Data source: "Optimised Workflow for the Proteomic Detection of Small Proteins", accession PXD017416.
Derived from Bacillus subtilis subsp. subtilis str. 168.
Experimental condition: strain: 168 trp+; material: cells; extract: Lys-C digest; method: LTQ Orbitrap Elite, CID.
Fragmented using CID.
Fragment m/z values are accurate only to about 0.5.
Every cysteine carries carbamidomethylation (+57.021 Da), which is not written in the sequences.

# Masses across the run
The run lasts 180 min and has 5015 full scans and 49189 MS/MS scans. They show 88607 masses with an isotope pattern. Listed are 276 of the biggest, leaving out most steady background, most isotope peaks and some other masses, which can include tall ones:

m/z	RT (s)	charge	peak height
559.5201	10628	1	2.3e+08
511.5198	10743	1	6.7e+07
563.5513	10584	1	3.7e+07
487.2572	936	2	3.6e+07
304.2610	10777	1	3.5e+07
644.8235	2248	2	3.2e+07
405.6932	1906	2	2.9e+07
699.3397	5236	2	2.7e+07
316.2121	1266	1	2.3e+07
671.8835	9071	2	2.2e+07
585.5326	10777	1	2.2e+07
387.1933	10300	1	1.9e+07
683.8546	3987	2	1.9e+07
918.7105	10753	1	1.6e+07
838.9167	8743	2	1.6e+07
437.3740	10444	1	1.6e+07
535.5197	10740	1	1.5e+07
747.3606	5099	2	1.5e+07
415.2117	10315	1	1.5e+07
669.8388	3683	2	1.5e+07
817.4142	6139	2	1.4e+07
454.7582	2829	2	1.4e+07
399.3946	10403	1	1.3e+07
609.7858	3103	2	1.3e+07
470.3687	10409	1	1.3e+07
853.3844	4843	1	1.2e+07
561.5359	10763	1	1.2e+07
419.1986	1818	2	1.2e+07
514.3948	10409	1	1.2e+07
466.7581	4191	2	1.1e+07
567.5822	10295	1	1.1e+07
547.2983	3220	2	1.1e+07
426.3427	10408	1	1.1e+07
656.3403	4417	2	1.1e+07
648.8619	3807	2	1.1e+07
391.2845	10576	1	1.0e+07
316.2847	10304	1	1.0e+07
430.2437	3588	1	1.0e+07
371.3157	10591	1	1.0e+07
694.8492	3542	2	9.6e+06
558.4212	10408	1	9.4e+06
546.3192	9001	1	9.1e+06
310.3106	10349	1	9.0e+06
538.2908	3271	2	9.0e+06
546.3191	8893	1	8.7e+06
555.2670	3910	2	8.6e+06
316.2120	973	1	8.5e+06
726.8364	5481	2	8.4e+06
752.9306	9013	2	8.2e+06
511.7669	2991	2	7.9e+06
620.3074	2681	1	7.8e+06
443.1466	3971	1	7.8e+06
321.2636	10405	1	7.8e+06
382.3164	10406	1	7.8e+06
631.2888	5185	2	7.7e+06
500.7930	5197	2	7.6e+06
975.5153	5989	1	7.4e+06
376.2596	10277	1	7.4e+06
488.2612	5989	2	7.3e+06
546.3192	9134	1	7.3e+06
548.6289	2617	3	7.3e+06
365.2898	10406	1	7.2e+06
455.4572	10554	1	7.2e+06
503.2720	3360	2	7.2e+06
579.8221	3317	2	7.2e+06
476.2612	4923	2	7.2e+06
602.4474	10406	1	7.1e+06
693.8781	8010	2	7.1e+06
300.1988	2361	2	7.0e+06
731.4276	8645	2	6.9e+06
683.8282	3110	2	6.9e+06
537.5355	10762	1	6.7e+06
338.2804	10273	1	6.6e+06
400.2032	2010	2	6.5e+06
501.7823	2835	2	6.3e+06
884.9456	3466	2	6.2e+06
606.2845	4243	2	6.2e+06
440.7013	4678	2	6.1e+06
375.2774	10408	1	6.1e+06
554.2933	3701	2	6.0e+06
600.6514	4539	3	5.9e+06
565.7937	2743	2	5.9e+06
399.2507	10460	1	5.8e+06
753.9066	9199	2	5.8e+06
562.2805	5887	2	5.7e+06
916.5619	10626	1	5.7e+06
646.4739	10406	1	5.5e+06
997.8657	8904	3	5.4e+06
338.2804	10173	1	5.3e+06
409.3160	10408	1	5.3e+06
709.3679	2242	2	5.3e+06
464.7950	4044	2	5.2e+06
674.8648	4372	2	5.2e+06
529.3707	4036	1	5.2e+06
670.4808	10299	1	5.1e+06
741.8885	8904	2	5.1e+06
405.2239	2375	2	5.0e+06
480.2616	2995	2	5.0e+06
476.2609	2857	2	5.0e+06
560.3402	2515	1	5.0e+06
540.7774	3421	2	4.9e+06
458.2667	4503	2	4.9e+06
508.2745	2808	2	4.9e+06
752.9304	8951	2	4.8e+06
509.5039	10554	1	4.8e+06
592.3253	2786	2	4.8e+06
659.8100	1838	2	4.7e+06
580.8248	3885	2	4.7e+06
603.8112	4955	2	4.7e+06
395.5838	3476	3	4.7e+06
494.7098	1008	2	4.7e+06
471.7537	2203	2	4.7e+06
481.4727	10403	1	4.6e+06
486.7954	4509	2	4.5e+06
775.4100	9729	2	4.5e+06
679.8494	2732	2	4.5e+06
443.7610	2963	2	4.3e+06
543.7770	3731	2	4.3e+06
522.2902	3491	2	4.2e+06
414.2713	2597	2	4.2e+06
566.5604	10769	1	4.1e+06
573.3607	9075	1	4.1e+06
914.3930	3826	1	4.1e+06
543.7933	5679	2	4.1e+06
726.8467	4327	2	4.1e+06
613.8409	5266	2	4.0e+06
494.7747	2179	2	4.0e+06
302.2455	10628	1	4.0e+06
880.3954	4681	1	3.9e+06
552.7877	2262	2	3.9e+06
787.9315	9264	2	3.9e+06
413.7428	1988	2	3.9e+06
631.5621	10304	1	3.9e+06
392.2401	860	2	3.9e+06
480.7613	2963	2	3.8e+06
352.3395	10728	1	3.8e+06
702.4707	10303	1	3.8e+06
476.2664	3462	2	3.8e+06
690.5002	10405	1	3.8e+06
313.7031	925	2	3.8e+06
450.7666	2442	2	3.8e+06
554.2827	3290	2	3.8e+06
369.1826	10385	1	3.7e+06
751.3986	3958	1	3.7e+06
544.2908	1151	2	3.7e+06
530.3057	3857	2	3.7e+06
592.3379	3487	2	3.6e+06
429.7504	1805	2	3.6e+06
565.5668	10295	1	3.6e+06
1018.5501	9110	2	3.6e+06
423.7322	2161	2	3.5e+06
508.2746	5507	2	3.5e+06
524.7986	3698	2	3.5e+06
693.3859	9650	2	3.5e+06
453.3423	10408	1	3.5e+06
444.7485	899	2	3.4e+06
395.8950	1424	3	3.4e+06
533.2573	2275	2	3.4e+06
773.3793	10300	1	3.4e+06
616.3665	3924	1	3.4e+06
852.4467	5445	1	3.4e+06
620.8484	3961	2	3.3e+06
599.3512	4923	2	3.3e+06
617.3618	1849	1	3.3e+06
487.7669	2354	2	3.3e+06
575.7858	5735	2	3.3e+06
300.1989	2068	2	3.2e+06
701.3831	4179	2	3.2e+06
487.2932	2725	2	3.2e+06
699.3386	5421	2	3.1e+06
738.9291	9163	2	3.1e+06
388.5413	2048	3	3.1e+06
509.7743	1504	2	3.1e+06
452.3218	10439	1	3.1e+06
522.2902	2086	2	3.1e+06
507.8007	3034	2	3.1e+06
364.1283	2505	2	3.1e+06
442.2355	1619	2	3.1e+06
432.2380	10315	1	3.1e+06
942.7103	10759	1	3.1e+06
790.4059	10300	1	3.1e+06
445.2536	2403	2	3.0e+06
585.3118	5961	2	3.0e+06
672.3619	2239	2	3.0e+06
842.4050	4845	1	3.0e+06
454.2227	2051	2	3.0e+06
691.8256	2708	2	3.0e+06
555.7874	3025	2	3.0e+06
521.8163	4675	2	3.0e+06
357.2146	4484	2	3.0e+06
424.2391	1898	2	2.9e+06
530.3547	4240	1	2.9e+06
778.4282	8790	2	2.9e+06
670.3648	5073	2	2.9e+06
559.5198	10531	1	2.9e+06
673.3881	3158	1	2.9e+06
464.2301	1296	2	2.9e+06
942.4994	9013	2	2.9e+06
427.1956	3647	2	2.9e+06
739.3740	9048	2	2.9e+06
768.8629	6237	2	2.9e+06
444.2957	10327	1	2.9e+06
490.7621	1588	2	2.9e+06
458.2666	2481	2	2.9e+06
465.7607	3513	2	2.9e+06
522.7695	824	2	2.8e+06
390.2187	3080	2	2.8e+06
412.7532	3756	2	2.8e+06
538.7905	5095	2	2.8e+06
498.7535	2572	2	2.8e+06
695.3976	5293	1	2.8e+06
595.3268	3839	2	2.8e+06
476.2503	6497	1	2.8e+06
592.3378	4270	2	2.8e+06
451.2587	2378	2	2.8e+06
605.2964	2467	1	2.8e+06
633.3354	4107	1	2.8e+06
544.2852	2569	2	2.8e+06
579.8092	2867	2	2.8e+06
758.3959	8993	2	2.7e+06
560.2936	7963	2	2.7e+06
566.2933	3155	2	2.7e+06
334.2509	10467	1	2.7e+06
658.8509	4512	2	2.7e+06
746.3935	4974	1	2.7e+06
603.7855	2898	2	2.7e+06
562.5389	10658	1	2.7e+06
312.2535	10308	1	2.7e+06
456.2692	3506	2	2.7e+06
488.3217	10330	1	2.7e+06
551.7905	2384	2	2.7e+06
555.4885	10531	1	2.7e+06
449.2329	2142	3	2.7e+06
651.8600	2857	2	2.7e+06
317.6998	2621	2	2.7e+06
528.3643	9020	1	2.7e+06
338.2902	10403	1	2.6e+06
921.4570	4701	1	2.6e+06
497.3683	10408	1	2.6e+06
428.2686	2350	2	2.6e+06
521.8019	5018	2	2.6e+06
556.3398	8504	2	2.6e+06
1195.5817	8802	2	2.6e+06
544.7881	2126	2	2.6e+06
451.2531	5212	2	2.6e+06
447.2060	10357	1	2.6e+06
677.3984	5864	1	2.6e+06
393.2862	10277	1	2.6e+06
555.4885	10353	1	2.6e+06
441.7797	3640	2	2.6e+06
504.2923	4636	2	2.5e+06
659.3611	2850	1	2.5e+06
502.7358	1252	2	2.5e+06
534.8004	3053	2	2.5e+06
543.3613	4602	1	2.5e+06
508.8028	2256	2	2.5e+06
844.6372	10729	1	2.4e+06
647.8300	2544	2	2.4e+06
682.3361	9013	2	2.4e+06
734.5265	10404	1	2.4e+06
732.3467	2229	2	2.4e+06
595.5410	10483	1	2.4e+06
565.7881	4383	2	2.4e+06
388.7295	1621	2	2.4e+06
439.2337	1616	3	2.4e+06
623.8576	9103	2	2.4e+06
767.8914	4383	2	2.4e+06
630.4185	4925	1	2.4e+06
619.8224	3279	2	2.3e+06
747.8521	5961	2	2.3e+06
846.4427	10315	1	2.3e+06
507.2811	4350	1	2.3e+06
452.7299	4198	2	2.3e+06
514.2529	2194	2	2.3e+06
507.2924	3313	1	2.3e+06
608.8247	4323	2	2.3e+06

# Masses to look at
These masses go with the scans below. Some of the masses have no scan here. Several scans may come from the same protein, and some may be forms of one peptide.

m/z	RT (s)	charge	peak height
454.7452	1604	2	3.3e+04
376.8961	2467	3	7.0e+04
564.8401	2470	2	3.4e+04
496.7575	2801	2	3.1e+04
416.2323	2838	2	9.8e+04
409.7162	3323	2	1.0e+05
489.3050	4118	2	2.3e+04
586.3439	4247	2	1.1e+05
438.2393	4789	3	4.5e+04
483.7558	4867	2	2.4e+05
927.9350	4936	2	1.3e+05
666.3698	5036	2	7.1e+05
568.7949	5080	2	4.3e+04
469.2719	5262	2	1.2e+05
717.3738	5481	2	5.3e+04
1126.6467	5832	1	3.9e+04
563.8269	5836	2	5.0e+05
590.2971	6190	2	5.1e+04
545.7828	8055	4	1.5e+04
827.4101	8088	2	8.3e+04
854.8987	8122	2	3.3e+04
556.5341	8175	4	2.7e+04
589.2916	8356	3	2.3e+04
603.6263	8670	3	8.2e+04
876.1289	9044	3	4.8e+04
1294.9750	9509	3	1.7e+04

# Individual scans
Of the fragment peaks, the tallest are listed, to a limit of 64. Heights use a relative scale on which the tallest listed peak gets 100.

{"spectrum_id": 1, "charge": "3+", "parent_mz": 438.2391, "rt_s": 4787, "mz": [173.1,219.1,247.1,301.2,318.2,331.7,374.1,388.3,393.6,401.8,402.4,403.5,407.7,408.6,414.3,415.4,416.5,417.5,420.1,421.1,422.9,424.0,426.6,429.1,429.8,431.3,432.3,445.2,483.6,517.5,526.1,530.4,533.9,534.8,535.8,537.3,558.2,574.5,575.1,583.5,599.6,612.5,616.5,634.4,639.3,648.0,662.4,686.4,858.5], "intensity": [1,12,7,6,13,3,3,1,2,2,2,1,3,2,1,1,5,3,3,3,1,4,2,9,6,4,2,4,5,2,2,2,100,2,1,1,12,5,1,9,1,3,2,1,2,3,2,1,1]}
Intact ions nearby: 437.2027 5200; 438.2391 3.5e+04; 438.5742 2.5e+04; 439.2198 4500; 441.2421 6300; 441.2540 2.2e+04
Explained peaks: 219.1 is a2, 247.1 is b2, 401.8 is y6++, 483.6 is y7++, 517.5 is y4, 533.9 is y8++, 583.5 is y9++
Proposed sequence: FVTYWVDRVK
Estimated probability: 0.99

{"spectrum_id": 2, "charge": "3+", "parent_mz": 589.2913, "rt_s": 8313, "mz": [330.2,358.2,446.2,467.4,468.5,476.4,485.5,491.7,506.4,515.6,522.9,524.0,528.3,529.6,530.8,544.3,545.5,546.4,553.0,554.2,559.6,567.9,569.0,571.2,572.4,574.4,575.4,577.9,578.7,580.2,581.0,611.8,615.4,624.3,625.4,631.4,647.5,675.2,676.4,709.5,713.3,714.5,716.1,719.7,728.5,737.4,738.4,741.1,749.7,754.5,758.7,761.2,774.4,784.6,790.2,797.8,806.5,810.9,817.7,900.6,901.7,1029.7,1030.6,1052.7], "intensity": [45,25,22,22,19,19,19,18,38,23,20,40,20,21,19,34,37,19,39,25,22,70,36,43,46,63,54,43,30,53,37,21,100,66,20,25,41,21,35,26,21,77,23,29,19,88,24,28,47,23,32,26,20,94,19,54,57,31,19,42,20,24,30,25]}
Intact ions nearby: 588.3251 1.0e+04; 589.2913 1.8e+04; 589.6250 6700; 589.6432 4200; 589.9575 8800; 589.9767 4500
Explained peaks: 491.7 is b8++, 515.6 is y9++, 544.3 is y4, 611.8 is b11++, 615.4 is y5, 624.3 is b5, 625.4 is b5 iso1, 676.4 is b12++, 709.5 is a6, 714.5 is y6, 737.4 is b6, 738.4 is b6 iso1, 758.7 is y13++, 810.9 is b14++, 900.6 is y8, 901.7 is y8 iso1, 1029.7 is y9, 1052.7 is b9
Proposed sequence: HIEPFIEDAVAEMHK
Estimated probability: 0.99

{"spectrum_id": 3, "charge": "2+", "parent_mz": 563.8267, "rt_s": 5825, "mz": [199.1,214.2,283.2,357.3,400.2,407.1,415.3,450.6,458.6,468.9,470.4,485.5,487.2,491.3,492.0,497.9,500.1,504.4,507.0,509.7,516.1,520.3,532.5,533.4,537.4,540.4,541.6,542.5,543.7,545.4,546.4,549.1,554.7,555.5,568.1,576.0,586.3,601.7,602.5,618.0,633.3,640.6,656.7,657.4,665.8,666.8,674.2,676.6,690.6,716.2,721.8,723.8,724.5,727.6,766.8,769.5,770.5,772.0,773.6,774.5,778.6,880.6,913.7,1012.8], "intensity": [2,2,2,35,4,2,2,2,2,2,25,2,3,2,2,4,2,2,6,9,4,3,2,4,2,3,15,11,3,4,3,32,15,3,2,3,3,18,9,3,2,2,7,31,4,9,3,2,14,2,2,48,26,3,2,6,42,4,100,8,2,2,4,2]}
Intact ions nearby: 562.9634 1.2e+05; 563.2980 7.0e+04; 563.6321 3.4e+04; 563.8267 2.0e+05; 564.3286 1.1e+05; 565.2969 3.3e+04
Explained peaks: 214.2 is b2, 357.3 is y3, 400.2 is b4, 470.4 is y4, 487.2 is b5, 507.0 is y10++, 541.6 is y5, 554.7 is parent-H2O++, 586.3 is b6, 640.6 is y6, 657.4 is b7, 727.6 is y7, 770.5 is b8, 913.7 is y9
Proposed sequence: [+43.0058]-AVGESVAIPLK
Estimated probability: 0.90

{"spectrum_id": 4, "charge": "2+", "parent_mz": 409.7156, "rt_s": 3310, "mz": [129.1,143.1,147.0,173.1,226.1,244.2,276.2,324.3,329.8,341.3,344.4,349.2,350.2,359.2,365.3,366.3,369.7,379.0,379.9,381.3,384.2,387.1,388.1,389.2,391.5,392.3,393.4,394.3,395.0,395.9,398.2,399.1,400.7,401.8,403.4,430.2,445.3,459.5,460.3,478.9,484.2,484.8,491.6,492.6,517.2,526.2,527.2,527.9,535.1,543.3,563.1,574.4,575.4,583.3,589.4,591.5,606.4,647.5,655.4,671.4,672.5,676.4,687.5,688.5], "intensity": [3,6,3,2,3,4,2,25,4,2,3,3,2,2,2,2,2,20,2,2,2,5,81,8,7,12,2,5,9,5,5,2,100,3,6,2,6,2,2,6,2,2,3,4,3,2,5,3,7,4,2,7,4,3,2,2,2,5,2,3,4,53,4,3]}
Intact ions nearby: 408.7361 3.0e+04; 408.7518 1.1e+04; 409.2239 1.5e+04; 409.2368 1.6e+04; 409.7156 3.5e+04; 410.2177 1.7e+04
Explained peaks: 129.1 is y1-H2O, 143.1 is b1, 147.0 is y1, 276.2 is y2, 400.7 is parent-H2O++, 430.2 is b4, 460.3 is y4, 543.3 is b5, 589.4 is y5, 676.4 is y6
Proposed sequence: [+43.0058]-VSEALEK
Estimated probability: 0.90

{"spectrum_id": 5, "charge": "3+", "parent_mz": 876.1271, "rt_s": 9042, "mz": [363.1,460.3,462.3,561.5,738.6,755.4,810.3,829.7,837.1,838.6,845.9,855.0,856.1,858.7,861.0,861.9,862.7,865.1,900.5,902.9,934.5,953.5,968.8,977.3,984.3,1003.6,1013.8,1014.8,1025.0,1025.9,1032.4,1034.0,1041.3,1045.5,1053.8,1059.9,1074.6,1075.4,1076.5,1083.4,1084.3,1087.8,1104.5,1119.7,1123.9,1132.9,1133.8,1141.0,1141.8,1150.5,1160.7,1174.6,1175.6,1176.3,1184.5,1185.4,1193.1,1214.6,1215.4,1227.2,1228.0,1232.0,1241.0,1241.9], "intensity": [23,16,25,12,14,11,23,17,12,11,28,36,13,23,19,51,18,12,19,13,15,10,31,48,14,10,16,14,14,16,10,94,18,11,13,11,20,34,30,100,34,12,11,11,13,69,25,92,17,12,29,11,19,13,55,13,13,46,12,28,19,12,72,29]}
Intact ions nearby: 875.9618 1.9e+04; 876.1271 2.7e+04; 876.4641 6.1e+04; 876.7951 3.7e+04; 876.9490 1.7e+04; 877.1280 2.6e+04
Explained peaks: 363.1 is b3, 462.3 is b4, 977.3 is y17++, 984.3 is b17++, 1075.4 is b10, 1083.4 is y19++, 1132.9 is y20++, 1141.0 is b20++, 1184.5 is b21++, 1214.6 is y21++, 1241.0 is b22++
Proposed sequence: [+43.0058]-GVYVVISTGRTLMTCRELAESLK
Estimated probability: 0.85

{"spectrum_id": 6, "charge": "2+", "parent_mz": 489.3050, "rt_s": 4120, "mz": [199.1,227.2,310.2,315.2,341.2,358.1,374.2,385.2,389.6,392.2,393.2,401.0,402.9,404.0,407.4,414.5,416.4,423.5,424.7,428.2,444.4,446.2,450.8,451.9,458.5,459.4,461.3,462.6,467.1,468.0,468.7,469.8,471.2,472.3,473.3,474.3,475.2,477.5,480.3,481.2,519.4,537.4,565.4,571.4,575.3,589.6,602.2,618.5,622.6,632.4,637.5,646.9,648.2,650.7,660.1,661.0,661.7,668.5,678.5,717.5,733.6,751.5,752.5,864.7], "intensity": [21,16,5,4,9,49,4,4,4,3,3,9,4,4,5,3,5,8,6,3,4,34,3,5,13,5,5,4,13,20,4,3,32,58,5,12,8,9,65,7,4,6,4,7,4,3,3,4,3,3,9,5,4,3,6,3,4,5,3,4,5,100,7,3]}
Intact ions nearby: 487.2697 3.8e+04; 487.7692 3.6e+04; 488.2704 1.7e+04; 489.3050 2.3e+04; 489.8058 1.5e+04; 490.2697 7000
Explained peaks: 199.1 is a2, 227.2 is b2, 310.2 is y2, 341.2 is b3, 480.3 is parent-H2O++, 519.4 is y4-NH3, 537.4 is b5-H2O, 637.5 is y5, 668.5 is b6, 751.5 is y6, 752.5 is y6 iso1, 864.7 is y7
Proposed sequence: LINTILYK
Estimated probability: 0.95

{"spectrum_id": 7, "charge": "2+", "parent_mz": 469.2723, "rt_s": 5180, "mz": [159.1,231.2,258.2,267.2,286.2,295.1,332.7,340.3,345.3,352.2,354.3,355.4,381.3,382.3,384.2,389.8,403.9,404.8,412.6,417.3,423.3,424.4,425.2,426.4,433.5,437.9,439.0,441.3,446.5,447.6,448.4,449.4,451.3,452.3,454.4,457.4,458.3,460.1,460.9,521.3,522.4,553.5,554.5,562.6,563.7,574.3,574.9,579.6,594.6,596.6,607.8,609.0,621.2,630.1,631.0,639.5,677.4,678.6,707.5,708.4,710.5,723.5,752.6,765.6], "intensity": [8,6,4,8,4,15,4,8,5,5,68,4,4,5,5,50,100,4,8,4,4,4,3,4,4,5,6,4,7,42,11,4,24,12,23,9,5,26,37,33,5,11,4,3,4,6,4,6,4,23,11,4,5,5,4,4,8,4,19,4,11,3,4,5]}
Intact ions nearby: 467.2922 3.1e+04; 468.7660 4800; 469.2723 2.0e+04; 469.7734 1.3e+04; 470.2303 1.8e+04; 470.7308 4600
Explained peaks: 159.1 is immonium W, 231.2 is y2, 354.3 is b5++, 403.9 is b6++, 417.3 is y3, 521.3 is b4, 522.4 is b4 iso1, 707.5 is b5, 708.4 is b5 iso1, 710.5 is y5
Proposed sequence: [+43.0058]-AIRHWVL
Estimated probability: 0.75

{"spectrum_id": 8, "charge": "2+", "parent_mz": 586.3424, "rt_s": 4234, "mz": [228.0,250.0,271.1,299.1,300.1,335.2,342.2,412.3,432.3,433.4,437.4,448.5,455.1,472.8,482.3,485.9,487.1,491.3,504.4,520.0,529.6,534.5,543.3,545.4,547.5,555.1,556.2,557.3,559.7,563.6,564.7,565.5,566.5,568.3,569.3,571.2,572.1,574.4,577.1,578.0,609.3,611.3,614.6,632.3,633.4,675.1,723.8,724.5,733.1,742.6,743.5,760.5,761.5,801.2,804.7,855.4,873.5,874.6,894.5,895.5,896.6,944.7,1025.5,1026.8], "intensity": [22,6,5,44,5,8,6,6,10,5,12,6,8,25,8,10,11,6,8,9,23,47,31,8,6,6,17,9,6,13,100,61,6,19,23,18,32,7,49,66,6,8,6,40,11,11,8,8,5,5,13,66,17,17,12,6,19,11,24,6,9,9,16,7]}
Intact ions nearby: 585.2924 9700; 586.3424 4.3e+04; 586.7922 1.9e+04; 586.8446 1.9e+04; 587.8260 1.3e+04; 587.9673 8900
Explained peaks: 228.0 is b2, 271.1 is a3, 299.1 is b3, 412.3 is b4, 432.3 is y3, 437.4 is y7++, 472.8 is y8++, 545.4 is y4, 577.1 is parent-H2O++, 609.3 is b6-H2O, 632.3 is y5, 633.4 is y5 iso1, 760.5 is y6, 761.5 is y6 iso1, 855.4 is y7-H2O, 873.5 is y7, 874.6 is y7 iso1, 896.6 is b8, 1025.5 is b9
Proposed sequence: [+43.0058]-ALAIQSLREK
Estimated probability: 0.85

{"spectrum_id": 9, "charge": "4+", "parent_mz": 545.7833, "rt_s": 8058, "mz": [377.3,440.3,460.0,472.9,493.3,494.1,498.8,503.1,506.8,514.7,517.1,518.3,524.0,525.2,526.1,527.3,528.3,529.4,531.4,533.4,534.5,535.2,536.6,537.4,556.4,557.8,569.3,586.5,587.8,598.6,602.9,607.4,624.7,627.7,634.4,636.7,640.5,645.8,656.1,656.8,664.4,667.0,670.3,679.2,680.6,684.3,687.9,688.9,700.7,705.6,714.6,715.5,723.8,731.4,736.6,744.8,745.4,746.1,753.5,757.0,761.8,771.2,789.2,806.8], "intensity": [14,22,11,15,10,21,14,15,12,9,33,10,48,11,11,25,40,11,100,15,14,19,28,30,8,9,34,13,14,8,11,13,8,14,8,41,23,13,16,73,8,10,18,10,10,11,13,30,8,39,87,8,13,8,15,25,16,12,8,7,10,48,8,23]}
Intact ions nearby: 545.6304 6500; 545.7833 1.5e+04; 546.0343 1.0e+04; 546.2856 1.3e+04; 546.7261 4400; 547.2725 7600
Explained peaks: 440.3 is y4, 557.8 is b10++, 569.3 is y5, 586.5 is b6, 607.4 is b11++, 636.7 is y17+++, 640.5 is y6, 656.8 is b12++, 714.6 is b13++, 753.5 is y7, 771.2 is b14++, 789.2 is y14-H2O++
Proposed sequence: DGTGVRDYIHVVDLAEGHVK
Estimated probability: 0.99

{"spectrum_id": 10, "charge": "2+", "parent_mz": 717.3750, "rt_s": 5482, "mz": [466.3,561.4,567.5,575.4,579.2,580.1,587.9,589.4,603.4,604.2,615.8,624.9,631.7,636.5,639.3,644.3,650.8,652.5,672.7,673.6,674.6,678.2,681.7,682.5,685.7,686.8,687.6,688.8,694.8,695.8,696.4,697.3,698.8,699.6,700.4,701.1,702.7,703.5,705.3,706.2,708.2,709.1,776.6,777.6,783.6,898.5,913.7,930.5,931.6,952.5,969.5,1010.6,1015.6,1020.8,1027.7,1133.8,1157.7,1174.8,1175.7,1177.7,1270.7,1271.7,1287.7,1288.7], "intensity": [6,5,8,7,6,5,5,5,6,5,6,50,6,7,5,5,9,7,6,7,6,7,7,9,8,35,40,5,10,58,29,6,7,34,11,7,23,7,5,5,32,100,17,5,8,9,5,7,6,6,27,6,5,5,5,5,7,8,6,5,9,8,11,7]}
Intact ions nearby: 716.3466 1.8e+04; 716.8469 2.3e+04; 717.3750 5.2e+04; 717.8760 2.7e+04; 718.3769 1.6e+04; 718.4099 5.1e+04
Explained peaks: 603.4 is y5-NH3, 708.2 is parent-H2O++, 776.6 is y6, 777.6 is y6 iso1, 913.7 is b7, 1010.6 is b8-NH3, 1027.7 is b8, 1133.8 is y9, 1157.7 is b9-NH3, 1174.8 is b9, 1175.7 is b9 iso1, 1270.7 is b10-NH3, 1271.7 is b10-NH3 iso1, 1287.7 is b10, 1288.7 is b10 iso1
Proposed sequence: [+43.0058]-QEIEDRVNFLK
Estimated probability: 0.80

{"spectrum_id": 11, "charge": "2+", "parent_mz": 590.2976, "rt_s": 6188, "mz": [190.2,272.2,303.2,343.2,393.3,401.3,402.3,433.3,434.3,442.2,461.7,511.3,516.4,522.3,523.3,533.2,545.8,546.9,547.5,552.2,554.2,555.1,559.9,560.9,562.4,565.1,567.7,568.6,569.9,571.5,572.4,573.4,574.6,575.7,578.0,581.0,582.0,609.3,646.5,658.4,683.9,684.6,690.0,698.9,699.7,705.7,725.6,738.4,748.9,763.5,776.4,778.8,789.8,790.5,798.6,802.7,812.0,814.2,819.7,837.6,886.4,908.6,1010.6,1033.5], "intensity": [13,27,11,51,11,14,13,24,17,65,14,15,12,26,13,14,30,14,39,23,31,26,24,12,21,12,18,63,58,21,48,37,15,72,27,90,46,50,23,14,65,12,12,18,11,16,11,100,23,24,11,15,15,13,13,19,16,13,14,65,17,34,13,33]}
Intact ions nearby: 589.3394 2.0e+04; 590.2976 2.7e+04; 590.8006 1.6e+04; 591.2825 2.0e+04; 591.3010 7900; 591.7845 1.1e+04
Explained peaks: 272.2 is b2, 343.2 is b3, 393.3 is y3, 442.2 is b4, 511.3 is y9++, 522.3 is y4, 581.0 is parent-H2O++, 609.3 is y5, 658.4 is b6, 738.4 is y6, 837.6 is y7, 886.4 is b8, 908.6 is y8, 1033.5 is b9
Proposed sequence: [+43.0058]-DIAVESEVFK
Estimated probability: 0.85

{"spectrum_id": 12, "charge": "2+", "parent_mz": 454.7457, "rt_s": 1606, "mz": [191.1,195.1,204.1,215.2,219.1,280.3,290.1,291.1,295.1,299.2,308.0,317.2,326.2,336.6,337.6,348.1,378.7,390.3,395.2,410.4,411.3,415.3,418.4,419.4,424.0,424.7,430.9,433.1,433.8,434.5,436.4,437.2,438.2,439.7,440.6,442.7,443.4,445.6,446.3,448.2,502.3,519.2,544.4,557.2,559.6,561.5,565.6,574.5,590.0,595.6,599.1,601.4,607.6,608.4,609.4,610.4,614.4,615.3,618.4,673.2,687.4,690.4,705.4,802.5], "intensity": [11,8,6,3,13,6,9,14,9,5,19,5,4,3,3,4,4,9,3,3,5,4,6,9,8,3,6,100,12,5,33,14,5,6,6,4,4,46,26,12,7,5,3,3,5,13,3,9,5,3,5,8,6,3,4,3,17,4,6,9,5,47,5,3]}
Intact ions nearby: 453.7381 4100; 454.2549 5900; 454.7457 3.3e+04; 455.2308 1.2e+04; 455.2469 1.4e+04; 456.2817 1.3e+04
Explained peaks: 191.1 is a2, 204.1 is y2, 219.1 is b2, 291.1 is y3, 348.1 is b3, 390.3 is y4, 419.4 is y7++, 445.6 is parent-H2O++, 502.3 is b4-NH3, 519.2 is b4, 561.5 is y5, 601.4 is b5-NH3, 618.4 is b5, 687.4 is b6-H2O, 690.4 is y6, 705.4 is b6
Proposed sequence: AFEK[+43.0058]VSGK
Estimated probability: 0.90

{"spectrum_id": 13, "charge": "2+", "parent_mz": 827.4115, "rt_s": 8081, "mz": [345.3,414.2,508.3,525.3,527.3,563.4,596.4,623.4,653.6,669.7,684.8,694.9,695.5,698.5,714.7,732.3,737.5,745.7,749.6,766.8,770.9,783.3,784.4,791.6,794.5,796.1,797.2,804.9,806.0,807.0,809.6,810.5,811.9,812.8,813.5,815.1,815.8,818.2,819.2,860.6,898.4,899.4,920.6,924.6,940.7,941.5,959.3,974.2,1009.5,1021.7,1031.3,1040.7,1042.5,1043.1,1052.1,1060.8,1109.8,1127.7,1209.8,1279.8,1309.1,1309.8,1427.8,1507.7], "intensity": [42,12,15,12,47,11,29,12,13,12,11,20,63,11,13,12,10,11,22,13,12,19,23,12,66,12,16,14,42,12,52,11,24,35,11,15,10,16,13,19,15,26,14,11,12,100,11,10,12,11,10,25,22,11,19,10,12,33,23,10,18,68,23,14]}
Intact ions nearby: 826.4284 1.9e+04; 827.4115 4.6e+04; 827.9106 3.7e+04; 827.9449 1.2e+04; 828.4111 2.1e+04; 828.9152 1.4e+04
Explained peaks: 345.3 is y3, 414.2 is b3, 508.3 is y4, 527.3 is b4, 596.4 is b5-H2O, 623.4 is y5, 695.5 is b6-H2O, 737.5 is y6, 749.6 is y13++, 794.5 is y7, 860.6 is b7, 941.5 is y8, 1040.7 is y9, 1127.7 is y10, 1309.8 is b11, 1507.7 is b13
Proposed sequence: [+43.0058]-LEQLSVFGNDYPTK
Estimated probability: 0.85

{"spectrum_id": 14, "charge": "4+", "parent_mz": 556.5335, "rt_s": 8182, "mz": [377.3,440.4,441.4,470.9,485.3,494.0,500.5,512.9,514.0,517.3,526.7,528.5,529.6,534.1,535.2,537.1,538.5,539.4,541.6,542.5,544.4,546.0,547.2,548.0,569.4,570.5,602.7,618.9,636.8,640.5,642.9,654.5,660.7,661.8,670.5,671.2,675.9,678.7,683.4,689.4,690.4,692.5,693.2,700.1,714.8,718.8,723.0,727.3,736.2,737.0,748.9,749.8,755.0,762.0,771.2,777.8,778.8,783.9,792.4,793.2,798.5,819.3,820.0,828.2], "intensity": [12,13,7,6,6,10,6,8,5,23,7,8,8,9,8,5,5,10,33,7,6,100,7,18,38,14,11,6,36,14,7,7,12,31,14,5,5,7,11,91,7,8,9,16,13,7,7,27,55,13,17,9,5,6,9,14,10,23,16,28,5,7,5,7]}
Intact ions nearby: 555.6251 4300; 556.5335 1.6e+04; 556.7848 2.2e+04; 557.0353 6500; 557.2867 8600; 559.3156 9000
Explained peaks: 440.4 is y4, 534.1 is y10++, 569.4 is y5, 570.5 is y5 iso1, 602.7 is y11++, 636.8 is y17+++, 640.5 is y6, 689.4 is y19+++, 736.2 is b13++, 792.4 is b14++
Proposed sequence: [+43.0058]-DGTGVRDYIHVVDLAEGHVK
Estimated probability: 0.50

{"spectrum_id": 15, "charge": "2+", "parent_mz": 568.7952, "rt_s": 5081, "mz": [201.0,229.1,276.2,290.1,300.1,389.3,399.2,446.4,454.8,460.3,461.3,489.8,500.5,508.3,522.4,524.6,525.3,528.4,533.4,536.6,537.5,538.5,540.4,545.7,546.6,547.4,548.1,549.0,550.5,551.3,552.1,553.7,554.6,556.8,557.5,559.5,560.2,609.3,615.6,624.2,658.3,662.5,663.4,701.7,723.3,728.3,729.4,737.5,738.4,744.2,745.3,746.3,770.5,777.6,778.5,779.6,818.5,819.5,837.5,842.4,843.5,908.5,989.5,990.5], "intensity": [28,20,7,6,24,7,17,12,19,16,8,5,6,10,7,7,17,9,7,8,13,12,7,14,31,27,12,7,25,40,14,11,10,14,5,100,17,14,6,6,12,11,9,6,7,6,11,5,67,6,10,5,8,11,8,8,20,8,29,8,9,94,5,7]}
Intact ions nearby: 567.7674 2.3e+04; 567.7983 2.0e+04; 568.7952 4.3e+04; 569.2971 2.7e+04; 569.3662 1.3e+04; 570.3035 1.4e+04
Compared with scan 11, this peptide measures about 43.00 Da lighter. Shared peaks include scan 11's y4, y5, y6, y7 and y8. Shifted by that mass: that scan's b2 to 229.1, b3 to 300.1, b4 to 399.2, b8 to 843.5, b9 to 990.5.
Explained peaks: 229.1 is b2, 276.2 is y2-H2O, 300.1 is b3, 399.2 is b4, 454.8 is y8++, 522.4 is y4, 528.4 is b5, 559.5 is parent-H2O++, 609.3 is y5, 738.4 is y6, 837.5 is y7, 843.5 is b8, 908.5 is y8, 990.5 is b9
Proposed sequence: DIAVESEVFK
Estimated probability: 0.99

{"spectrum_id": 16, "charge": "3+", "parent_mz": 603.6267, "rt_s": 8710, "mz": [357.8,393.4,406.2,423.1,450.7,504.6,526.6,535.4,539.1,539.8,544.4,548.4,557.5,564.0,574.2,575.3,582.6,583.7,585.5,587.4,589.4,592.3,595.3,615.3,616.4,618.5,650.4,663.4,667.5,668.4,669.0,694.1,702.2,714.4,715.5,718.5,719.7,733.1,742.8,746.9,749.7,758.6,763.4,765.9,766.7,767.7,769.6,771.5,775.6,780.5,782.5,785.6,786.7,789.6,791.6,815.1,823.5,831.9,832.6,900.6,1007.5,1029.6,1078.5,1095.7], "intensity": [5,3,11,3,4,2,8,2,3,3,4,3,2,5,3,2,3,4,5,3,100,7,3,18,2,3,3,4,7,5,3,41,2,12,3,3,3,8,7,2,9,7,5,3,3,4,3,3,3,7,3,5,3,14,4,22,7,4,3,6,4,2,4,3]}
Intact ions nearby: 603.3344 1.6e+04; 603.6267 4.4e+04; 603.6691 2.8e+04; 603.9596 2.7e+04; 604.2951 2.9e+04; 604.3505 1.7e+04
Compared with scan 2, the neutral mass is about 43.01 Da heavier. Shared peaks include scan 2's y4, y5, y6, y8 and y9. Moved by the same mass: that scan's b5 to 667.5, b6 to 780.5, b9 to 1095.7.
Explained peaks: 406.2 is b3-NH3, 544.4 is y4, 615.3 is y5, 616.4 is y5 iso1, 667.5 is b5, 694.1 is y12++, 714.4 is y6, 715.5 is y6 iso1, 749.7 is y13-H2O++, 780.5 is b6, 785.6 is y7, 786.7 is y7 iso1, 815.1 is y14++, 900.6 is y8, 1029.6 is y9, 1095.7 is b9
Proposed sequence: [+43.0058]-HIEPFIEDAVAEMHK
Estimated probability: 0.90

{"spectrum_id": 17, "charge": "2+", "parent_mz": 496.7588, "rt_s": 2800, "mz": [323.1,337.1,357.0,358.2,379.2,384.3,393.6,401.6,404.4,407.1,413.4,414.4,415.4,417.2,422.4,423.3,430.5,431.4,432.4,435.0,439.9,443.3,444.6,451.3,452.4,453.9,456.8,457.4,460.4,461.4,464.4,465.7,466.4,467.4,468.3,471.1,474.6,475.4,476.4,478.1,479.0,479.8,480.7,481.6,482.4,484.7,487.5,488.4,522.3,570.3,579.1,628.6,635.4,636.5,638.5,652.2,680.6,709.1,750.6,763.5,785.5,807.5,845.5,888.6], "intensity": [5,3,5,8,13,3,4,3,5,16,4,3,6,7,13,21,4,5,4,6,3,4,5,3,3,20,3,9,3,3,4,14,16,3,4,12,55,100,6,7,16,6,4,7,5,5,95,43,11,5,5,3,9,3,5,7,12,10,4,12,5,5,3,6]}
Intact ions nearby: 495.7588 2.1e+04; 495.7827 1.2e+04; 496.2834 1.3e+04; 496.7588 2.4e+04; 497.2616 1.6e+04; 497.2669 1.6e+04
Explained peaks: 358.2 is b3, 423.3 is y3, 487.5 is parent-H2O++, 522.3 is y4, 570.3 is b5, 635.4 is y5, 636.5 is y5 iso1, 763.5 is y6
Proposed sequence: NDQIVFEK
Estimated probability: 0.85

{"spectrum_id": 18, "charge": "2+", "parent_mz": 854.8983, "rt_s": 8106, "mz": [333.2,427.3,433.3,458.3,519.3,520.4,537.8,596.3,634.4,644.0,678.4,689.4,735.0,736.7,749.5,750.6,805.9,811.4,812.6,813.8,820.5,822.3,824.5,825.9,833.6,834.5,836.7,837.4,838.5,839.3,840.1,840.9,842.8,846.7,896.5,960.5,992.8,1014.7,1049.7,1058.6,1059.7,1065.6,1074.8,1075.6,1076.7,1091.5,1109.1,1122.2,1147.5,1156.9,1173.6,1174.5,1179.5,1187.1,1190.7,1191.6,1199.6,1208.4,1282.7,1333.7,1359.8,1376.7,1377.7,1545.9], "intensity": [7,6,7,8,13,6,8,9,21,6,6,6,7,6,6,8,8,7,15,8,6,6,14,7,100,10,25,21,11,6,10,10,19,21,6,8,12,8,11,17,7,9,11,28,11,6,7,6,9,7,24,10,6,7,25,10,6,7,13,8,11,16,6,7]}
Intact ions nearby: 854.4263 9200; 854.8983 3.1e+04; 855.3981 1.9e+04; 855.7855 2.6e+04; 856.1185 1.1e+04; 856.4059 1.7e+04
Explained peaks: 333.2 is y2, 427.3 is b3, 519.3 is y3, 520.4 is y3 iso1, 634.4 is y4, 749.5 is y5, 896.5 is y6, 960.5 is b8, 1058.6 is b9-NH3, 1059.7 is b9-NH3 iso1, 1075.6 is b9, 1076.7 is b9 iso1, 1173.6 is b10-NH3, 1174.5 is b10-NH3 iso1, 1190.7 is b10, 1191.6 is b10 iso1, 1282.7 is y10, 1376.7 is b11, 1377.7 is b11 iso1, 1545.9 is b12-NH3
Proposed sequence: [+43.0058]-RQVPASMFDDWWK
Estimated probability: 0.80

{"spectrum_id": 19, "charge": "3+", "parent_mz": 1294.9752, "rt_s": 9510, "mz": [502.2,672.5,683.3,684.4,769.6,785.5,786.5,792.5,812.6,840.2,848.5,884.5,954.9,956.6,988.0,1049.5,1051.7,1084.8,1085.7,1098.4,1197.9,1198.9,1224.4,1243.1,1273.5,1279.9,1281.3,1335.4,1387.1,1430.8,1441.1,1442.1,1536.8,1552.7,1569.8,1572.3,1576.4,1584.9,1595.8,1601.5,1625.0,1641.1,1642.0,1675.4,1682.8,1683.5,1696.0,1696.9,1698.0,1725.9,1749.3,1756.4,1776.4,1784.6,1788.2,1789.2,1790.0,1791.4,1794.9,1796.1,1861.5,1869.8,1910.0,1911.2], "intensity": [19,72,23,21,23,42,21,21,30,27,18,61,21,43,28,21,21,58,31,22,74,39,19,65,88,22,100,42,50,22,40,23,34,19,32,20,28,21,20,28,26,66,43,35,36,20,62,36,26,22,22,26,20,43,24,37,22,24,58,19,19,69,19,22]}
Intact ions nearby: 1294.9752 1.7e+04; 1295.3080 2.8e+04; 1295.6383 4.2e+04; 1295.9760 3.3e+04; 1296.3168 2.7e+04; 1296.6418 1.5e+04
Explained peaks: 672.5 is y6, 683.3 is b5, 785.5 is y7, 786.5 is y7 iso1, 812.6 is b6, 848.5 is b14++, 884.5 is y8, 1084.8 is y10, 1085.7 is y10 iso1, 1197.9 is y11, 1198.9 is y11 iso1, 1224.4 is b10, 1387.1 is y25++, 1441.1 is y13, 1442.1 is y13 iso1, 1569.8 is y14, 1625.0 is b13, 1641.1 is y15, 1642.0 is y15 iso1, 1682.8 is y30++, 1696.0 is b14, 1696.9 is b14 iso1, 1788.2 is y16, 1794.9 is b15, 1796.1 is b15 iso1, 1910.0 is b16
Proposed sequence: [+43.0058]-DLTFYEADLLDREAVDSVFAENEIEAVIHFAGLK
Estimated probability: 0.85

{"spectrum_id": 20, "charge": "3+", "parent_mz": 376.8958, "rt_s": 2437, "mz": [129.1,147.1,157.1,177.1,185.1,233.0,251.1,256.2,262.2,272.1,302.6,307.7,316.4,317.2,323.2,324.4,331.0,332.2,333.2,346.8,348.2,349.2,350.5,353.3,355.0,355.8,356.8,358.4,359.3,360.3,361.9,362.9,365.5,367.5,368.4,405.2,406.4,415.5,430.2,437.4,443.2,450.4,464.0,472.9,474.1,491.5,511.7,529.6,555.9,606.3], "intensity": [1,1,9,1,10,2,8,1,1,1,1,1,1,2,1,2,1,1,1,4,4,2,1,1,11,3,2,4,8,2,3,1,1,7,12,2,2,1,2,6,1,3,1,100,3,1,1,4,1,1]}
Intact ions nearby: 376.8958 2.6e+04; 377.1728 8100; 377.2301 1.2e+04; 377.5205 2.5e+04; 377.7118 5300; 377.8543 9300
Against scan 8, the neutral mass is about 43.00 Da lighter. Recurring here: that scan's y7++ and y8++. Moved by the same mass: scan 8's b2 to 185.1.
Explained peaks: 157.1 is a2, 185.1 is b2, 437.4 is y7++, 472.9 is y8++, 529.6 is y9++
Proposed sequence: ALAIQSLREK
Estimated probability: 0.95

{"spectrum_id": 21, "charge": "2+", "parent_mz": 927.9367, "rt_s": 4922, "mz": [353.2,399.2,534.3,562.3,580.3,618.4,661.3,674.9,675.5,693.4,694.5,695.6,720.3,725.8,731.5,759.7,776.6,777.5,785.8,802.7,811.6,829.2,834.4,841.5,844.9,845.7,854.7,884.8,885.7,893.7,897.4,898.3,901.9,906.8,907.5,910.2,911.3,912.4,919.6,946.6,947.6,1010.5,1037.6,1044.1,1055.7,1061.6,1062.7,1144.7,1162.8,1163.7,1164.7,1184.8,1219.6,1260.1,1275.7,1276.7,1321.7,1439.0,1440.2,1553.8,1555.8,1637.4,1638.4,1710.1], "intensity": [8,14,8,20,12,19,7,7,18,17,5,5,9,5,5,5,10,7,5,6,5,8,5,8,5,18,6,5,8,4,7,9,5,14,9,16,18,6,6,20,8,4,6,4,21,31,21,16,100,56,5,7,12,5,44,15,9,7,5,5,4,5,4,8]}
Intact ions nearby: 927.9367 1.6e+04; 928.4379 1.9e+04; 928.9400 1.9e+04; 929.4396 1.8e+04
Explained peaks: 399.2 is b4-H2O, 562.3 is b5-H2O, 580.3 is b5, 618.4 is y6, 675.5 is b6-H2O, 693.4 is b6, 694.5 is b6 iso1, 720.3 is y13++, 731.5 is y7, 845.7 is y8, 946.6 is y9, 947.6 is y9 iso1, 1010.5 is b9, 1061.6 is y10, 1062.7 is y10 iso1, 1144.7 is y11-H2O, 1162.8 is y11, 1163.7 is y11 iso1, 1219.6 is b11-H2O, 1275.7 is y12, 1276.7 is y12 iso1, 1553.8 is y14
Proposed sequence: ETADYITDTNIEDGVAK
Estimated probability: 0.99

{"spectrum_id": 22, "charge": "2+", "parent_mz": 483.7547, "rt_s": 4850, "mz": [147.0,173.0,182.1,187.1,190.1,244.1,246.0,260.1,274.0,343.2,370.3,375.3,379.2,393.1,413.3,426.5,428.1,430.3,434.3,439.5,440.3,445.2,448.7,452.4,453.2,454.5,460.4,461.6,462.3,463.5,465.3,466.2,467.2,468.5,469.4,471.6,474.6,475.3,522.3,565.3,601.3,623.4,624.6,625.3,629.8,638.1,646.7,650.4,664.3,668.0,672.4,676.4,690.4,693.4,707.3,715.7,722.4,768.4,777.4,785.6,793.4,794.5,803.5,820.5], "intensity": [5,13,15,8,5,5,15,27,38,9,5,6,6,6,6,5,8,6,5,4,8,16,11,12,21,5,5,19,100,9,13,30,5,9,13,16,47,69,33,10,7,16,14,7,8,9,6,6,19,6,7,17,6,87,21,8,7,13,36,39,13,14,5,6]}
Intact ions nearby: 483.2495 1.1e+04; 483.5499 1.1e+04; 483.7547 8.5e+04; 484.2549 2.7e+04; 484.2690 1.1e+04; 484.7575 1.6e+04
Explained peaks: 147.0 is y1, 260.1 is y2, 274.0 is b2, 375.3 is y3, 428.1 is b3-NH3, 440.3 is y6++, 445.2 is b3, 474.6 is parent-H2O++, 522.3 is y4, 676.4 is y5-NH3, 690.4 is b5-NH3, 693.4 is y5, 707.3 is b5, 803.5 is b6-NH3, 820.5 is b6
Proposed sequence: SWK[+43.0058]FDIK
Estimated probability: 0.90

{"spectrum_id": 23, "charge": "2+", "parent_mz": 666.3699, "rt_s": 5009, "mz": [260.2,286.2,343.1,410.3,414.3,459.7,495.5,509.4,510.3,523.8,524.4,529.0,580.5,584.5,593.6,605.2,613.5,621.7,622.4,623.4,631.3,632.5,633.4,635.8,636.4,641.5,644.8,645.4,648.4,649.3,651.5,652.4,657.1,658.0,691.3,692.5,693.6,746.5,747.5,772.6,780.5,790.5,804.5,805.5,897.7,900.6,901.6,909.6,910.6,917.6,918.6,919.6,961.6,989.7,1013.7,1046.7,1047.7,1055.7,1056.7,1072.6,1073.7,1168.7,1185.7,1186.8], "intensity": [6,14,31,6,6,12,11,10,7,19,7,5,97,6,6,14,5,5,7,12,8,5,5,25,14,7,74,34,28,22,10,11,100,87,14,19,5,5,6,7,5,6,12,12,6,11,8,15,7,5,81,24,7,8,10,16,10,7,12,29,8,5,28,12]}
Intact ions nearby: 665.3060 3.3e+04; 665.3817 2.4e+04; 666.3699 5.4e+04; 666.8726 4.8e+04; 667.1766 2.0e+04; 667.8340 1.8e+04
Explained peaks: 260.2 is y2, 286.2 is b2, 343.1 is b3, 414.3 is b4, 495.5 is y8++, 523.8 is y9++, 580.5 is y10++, 622.4 is b6-H2O, 657.1 is parent-H2O++, 692.5 is y5, 693.6 is y5 iso1, 804.5 is y6-NH3, 900.6 is y7-H2O, 909.6 is b8, 910.6 is b8 iso1, 918.6 is y7, 919.6 is y7 iso1, 989.7 is y8, 1046.7 is y9, 1047.7 is y9 iso1, 1055.7 is b9-NH3, 1072.6 is b9, 1073.7 is b9 iso1, 1168.7 is b10-NH3, 1185.7 is b10, 1186.8 is b10 iso1
Proposed sequence: [+43.0058]-ELGAPERLYLK
Estimated probability: 0.90

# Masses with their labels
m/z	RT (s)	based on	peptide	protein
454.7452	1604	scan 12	AFEK[+43.0058]VSGK	galE
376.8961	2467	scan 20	ALAIQSLREK	polA
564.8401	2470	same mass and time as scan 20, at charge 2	ALAIQSLREK	polA
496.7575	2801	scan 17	NDQIVFEK	ybfF
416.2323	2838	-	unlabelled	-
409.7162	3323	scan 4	[+43.0058]-VSEALEK	nadE
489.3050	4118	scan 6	LINTILYK	ybfF
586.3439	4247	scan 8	[+43.0058]-ALAIQSLREK	polA
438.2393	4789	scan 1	FVTYWVDRVK	cpfC
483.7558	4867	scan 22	SWK[+43.0058]FDIK	nadE
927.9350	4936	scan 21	ETADYITDTNIEDGVAK	ycsE
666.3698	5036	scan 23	[+43.0058]-ELGAPERLYLK	nadE
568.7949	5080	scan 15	DIAVESEVFK	polA
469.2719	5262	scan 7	[+43.0058]-AIRHWVL (uncertain)	ycsE, if the peptide is right
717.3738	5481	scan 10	[+43.0058]-QEIEDRVNFLK (uncertain)	nadE, if the peptide is right
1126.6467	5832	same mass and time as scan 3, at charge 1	[+43.0058]-AVGESVAIPLK	galE
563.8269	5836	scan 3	[+43.0058]-AVGESVAIPLK	galE
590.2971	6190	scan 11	[+43.0058]-DIAVESEVFK	polA
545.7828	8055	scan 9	DGTGVRDYIHVVDLAEGHVK	galE
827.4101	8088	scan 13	[+43.0058]-LEQLSVFGNDYPTK	galE
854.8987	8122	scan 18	[+43.0058]-RQVPASMFDDWWK (uncertain)	nadE, if the peptide is right
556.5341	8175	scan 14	[+43.0058]-DGTGVRDYIHVVDLAEGHVK (only a guess)	galE, if the peptide is right
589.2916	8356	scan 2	HIEPFIEDAVAEMHK	cpfC
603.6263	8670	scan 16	[+43.0058]-HIEPFIEDAVAEMHK	cpfC
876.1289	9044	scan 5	[+43.0058]-GVYVVISTGRTLMTCRELAESLK	ycsE
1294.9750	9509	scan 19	[+43.0058]-DLTFYEADLLDREAVDSVFAENEIEAVIHFAGLK	galE

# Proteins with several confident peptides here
- Scans 1, 2 and 16: 2 peptides of Coproporphyrin III ferrochelatase (cpfC, P32396). These scans cover residues 88-102 and 153-162 of its 310 residues.
- Scans 3, 9, 12, 13 and 19: 5 peptides of UDP-glucose 4-epimerase (galE, P55180). These scans cover residues 51-95, 211-244 and 274-281 of its 339 residues. Scan 14 may belong here too.
- Scans 4, 22 and 23: 3 peptides of NH(3)-dependent NAD(+) synthetase (nadE, P08164). These scans cover residues 103-109, 196-206 and 245-251 of its 272 residues. Scans 10 and 18 may belong here too.
- Scans 5 and 21: 2 peptides of 5-amino-6-(5-phospho-D-ribitylamino)uracil phosphatase YcsE (ycsE, P42962). These scans cover residues 43-65 and 226-242 of its 249 residues. Scan 7 may belong here too.
- Scans 6 and 17: 2 peptides of Uncharacterized protein YbfF (ybfF, O31446). These scans cover residues 3-10 and 135-142 of its 303 residues.
- Scans 8, 11, 15 and 20: 2 peptides of DNA polymerase I (polA, O34996). These scans cover residues 353-362 and 455-464 of its 880 residues.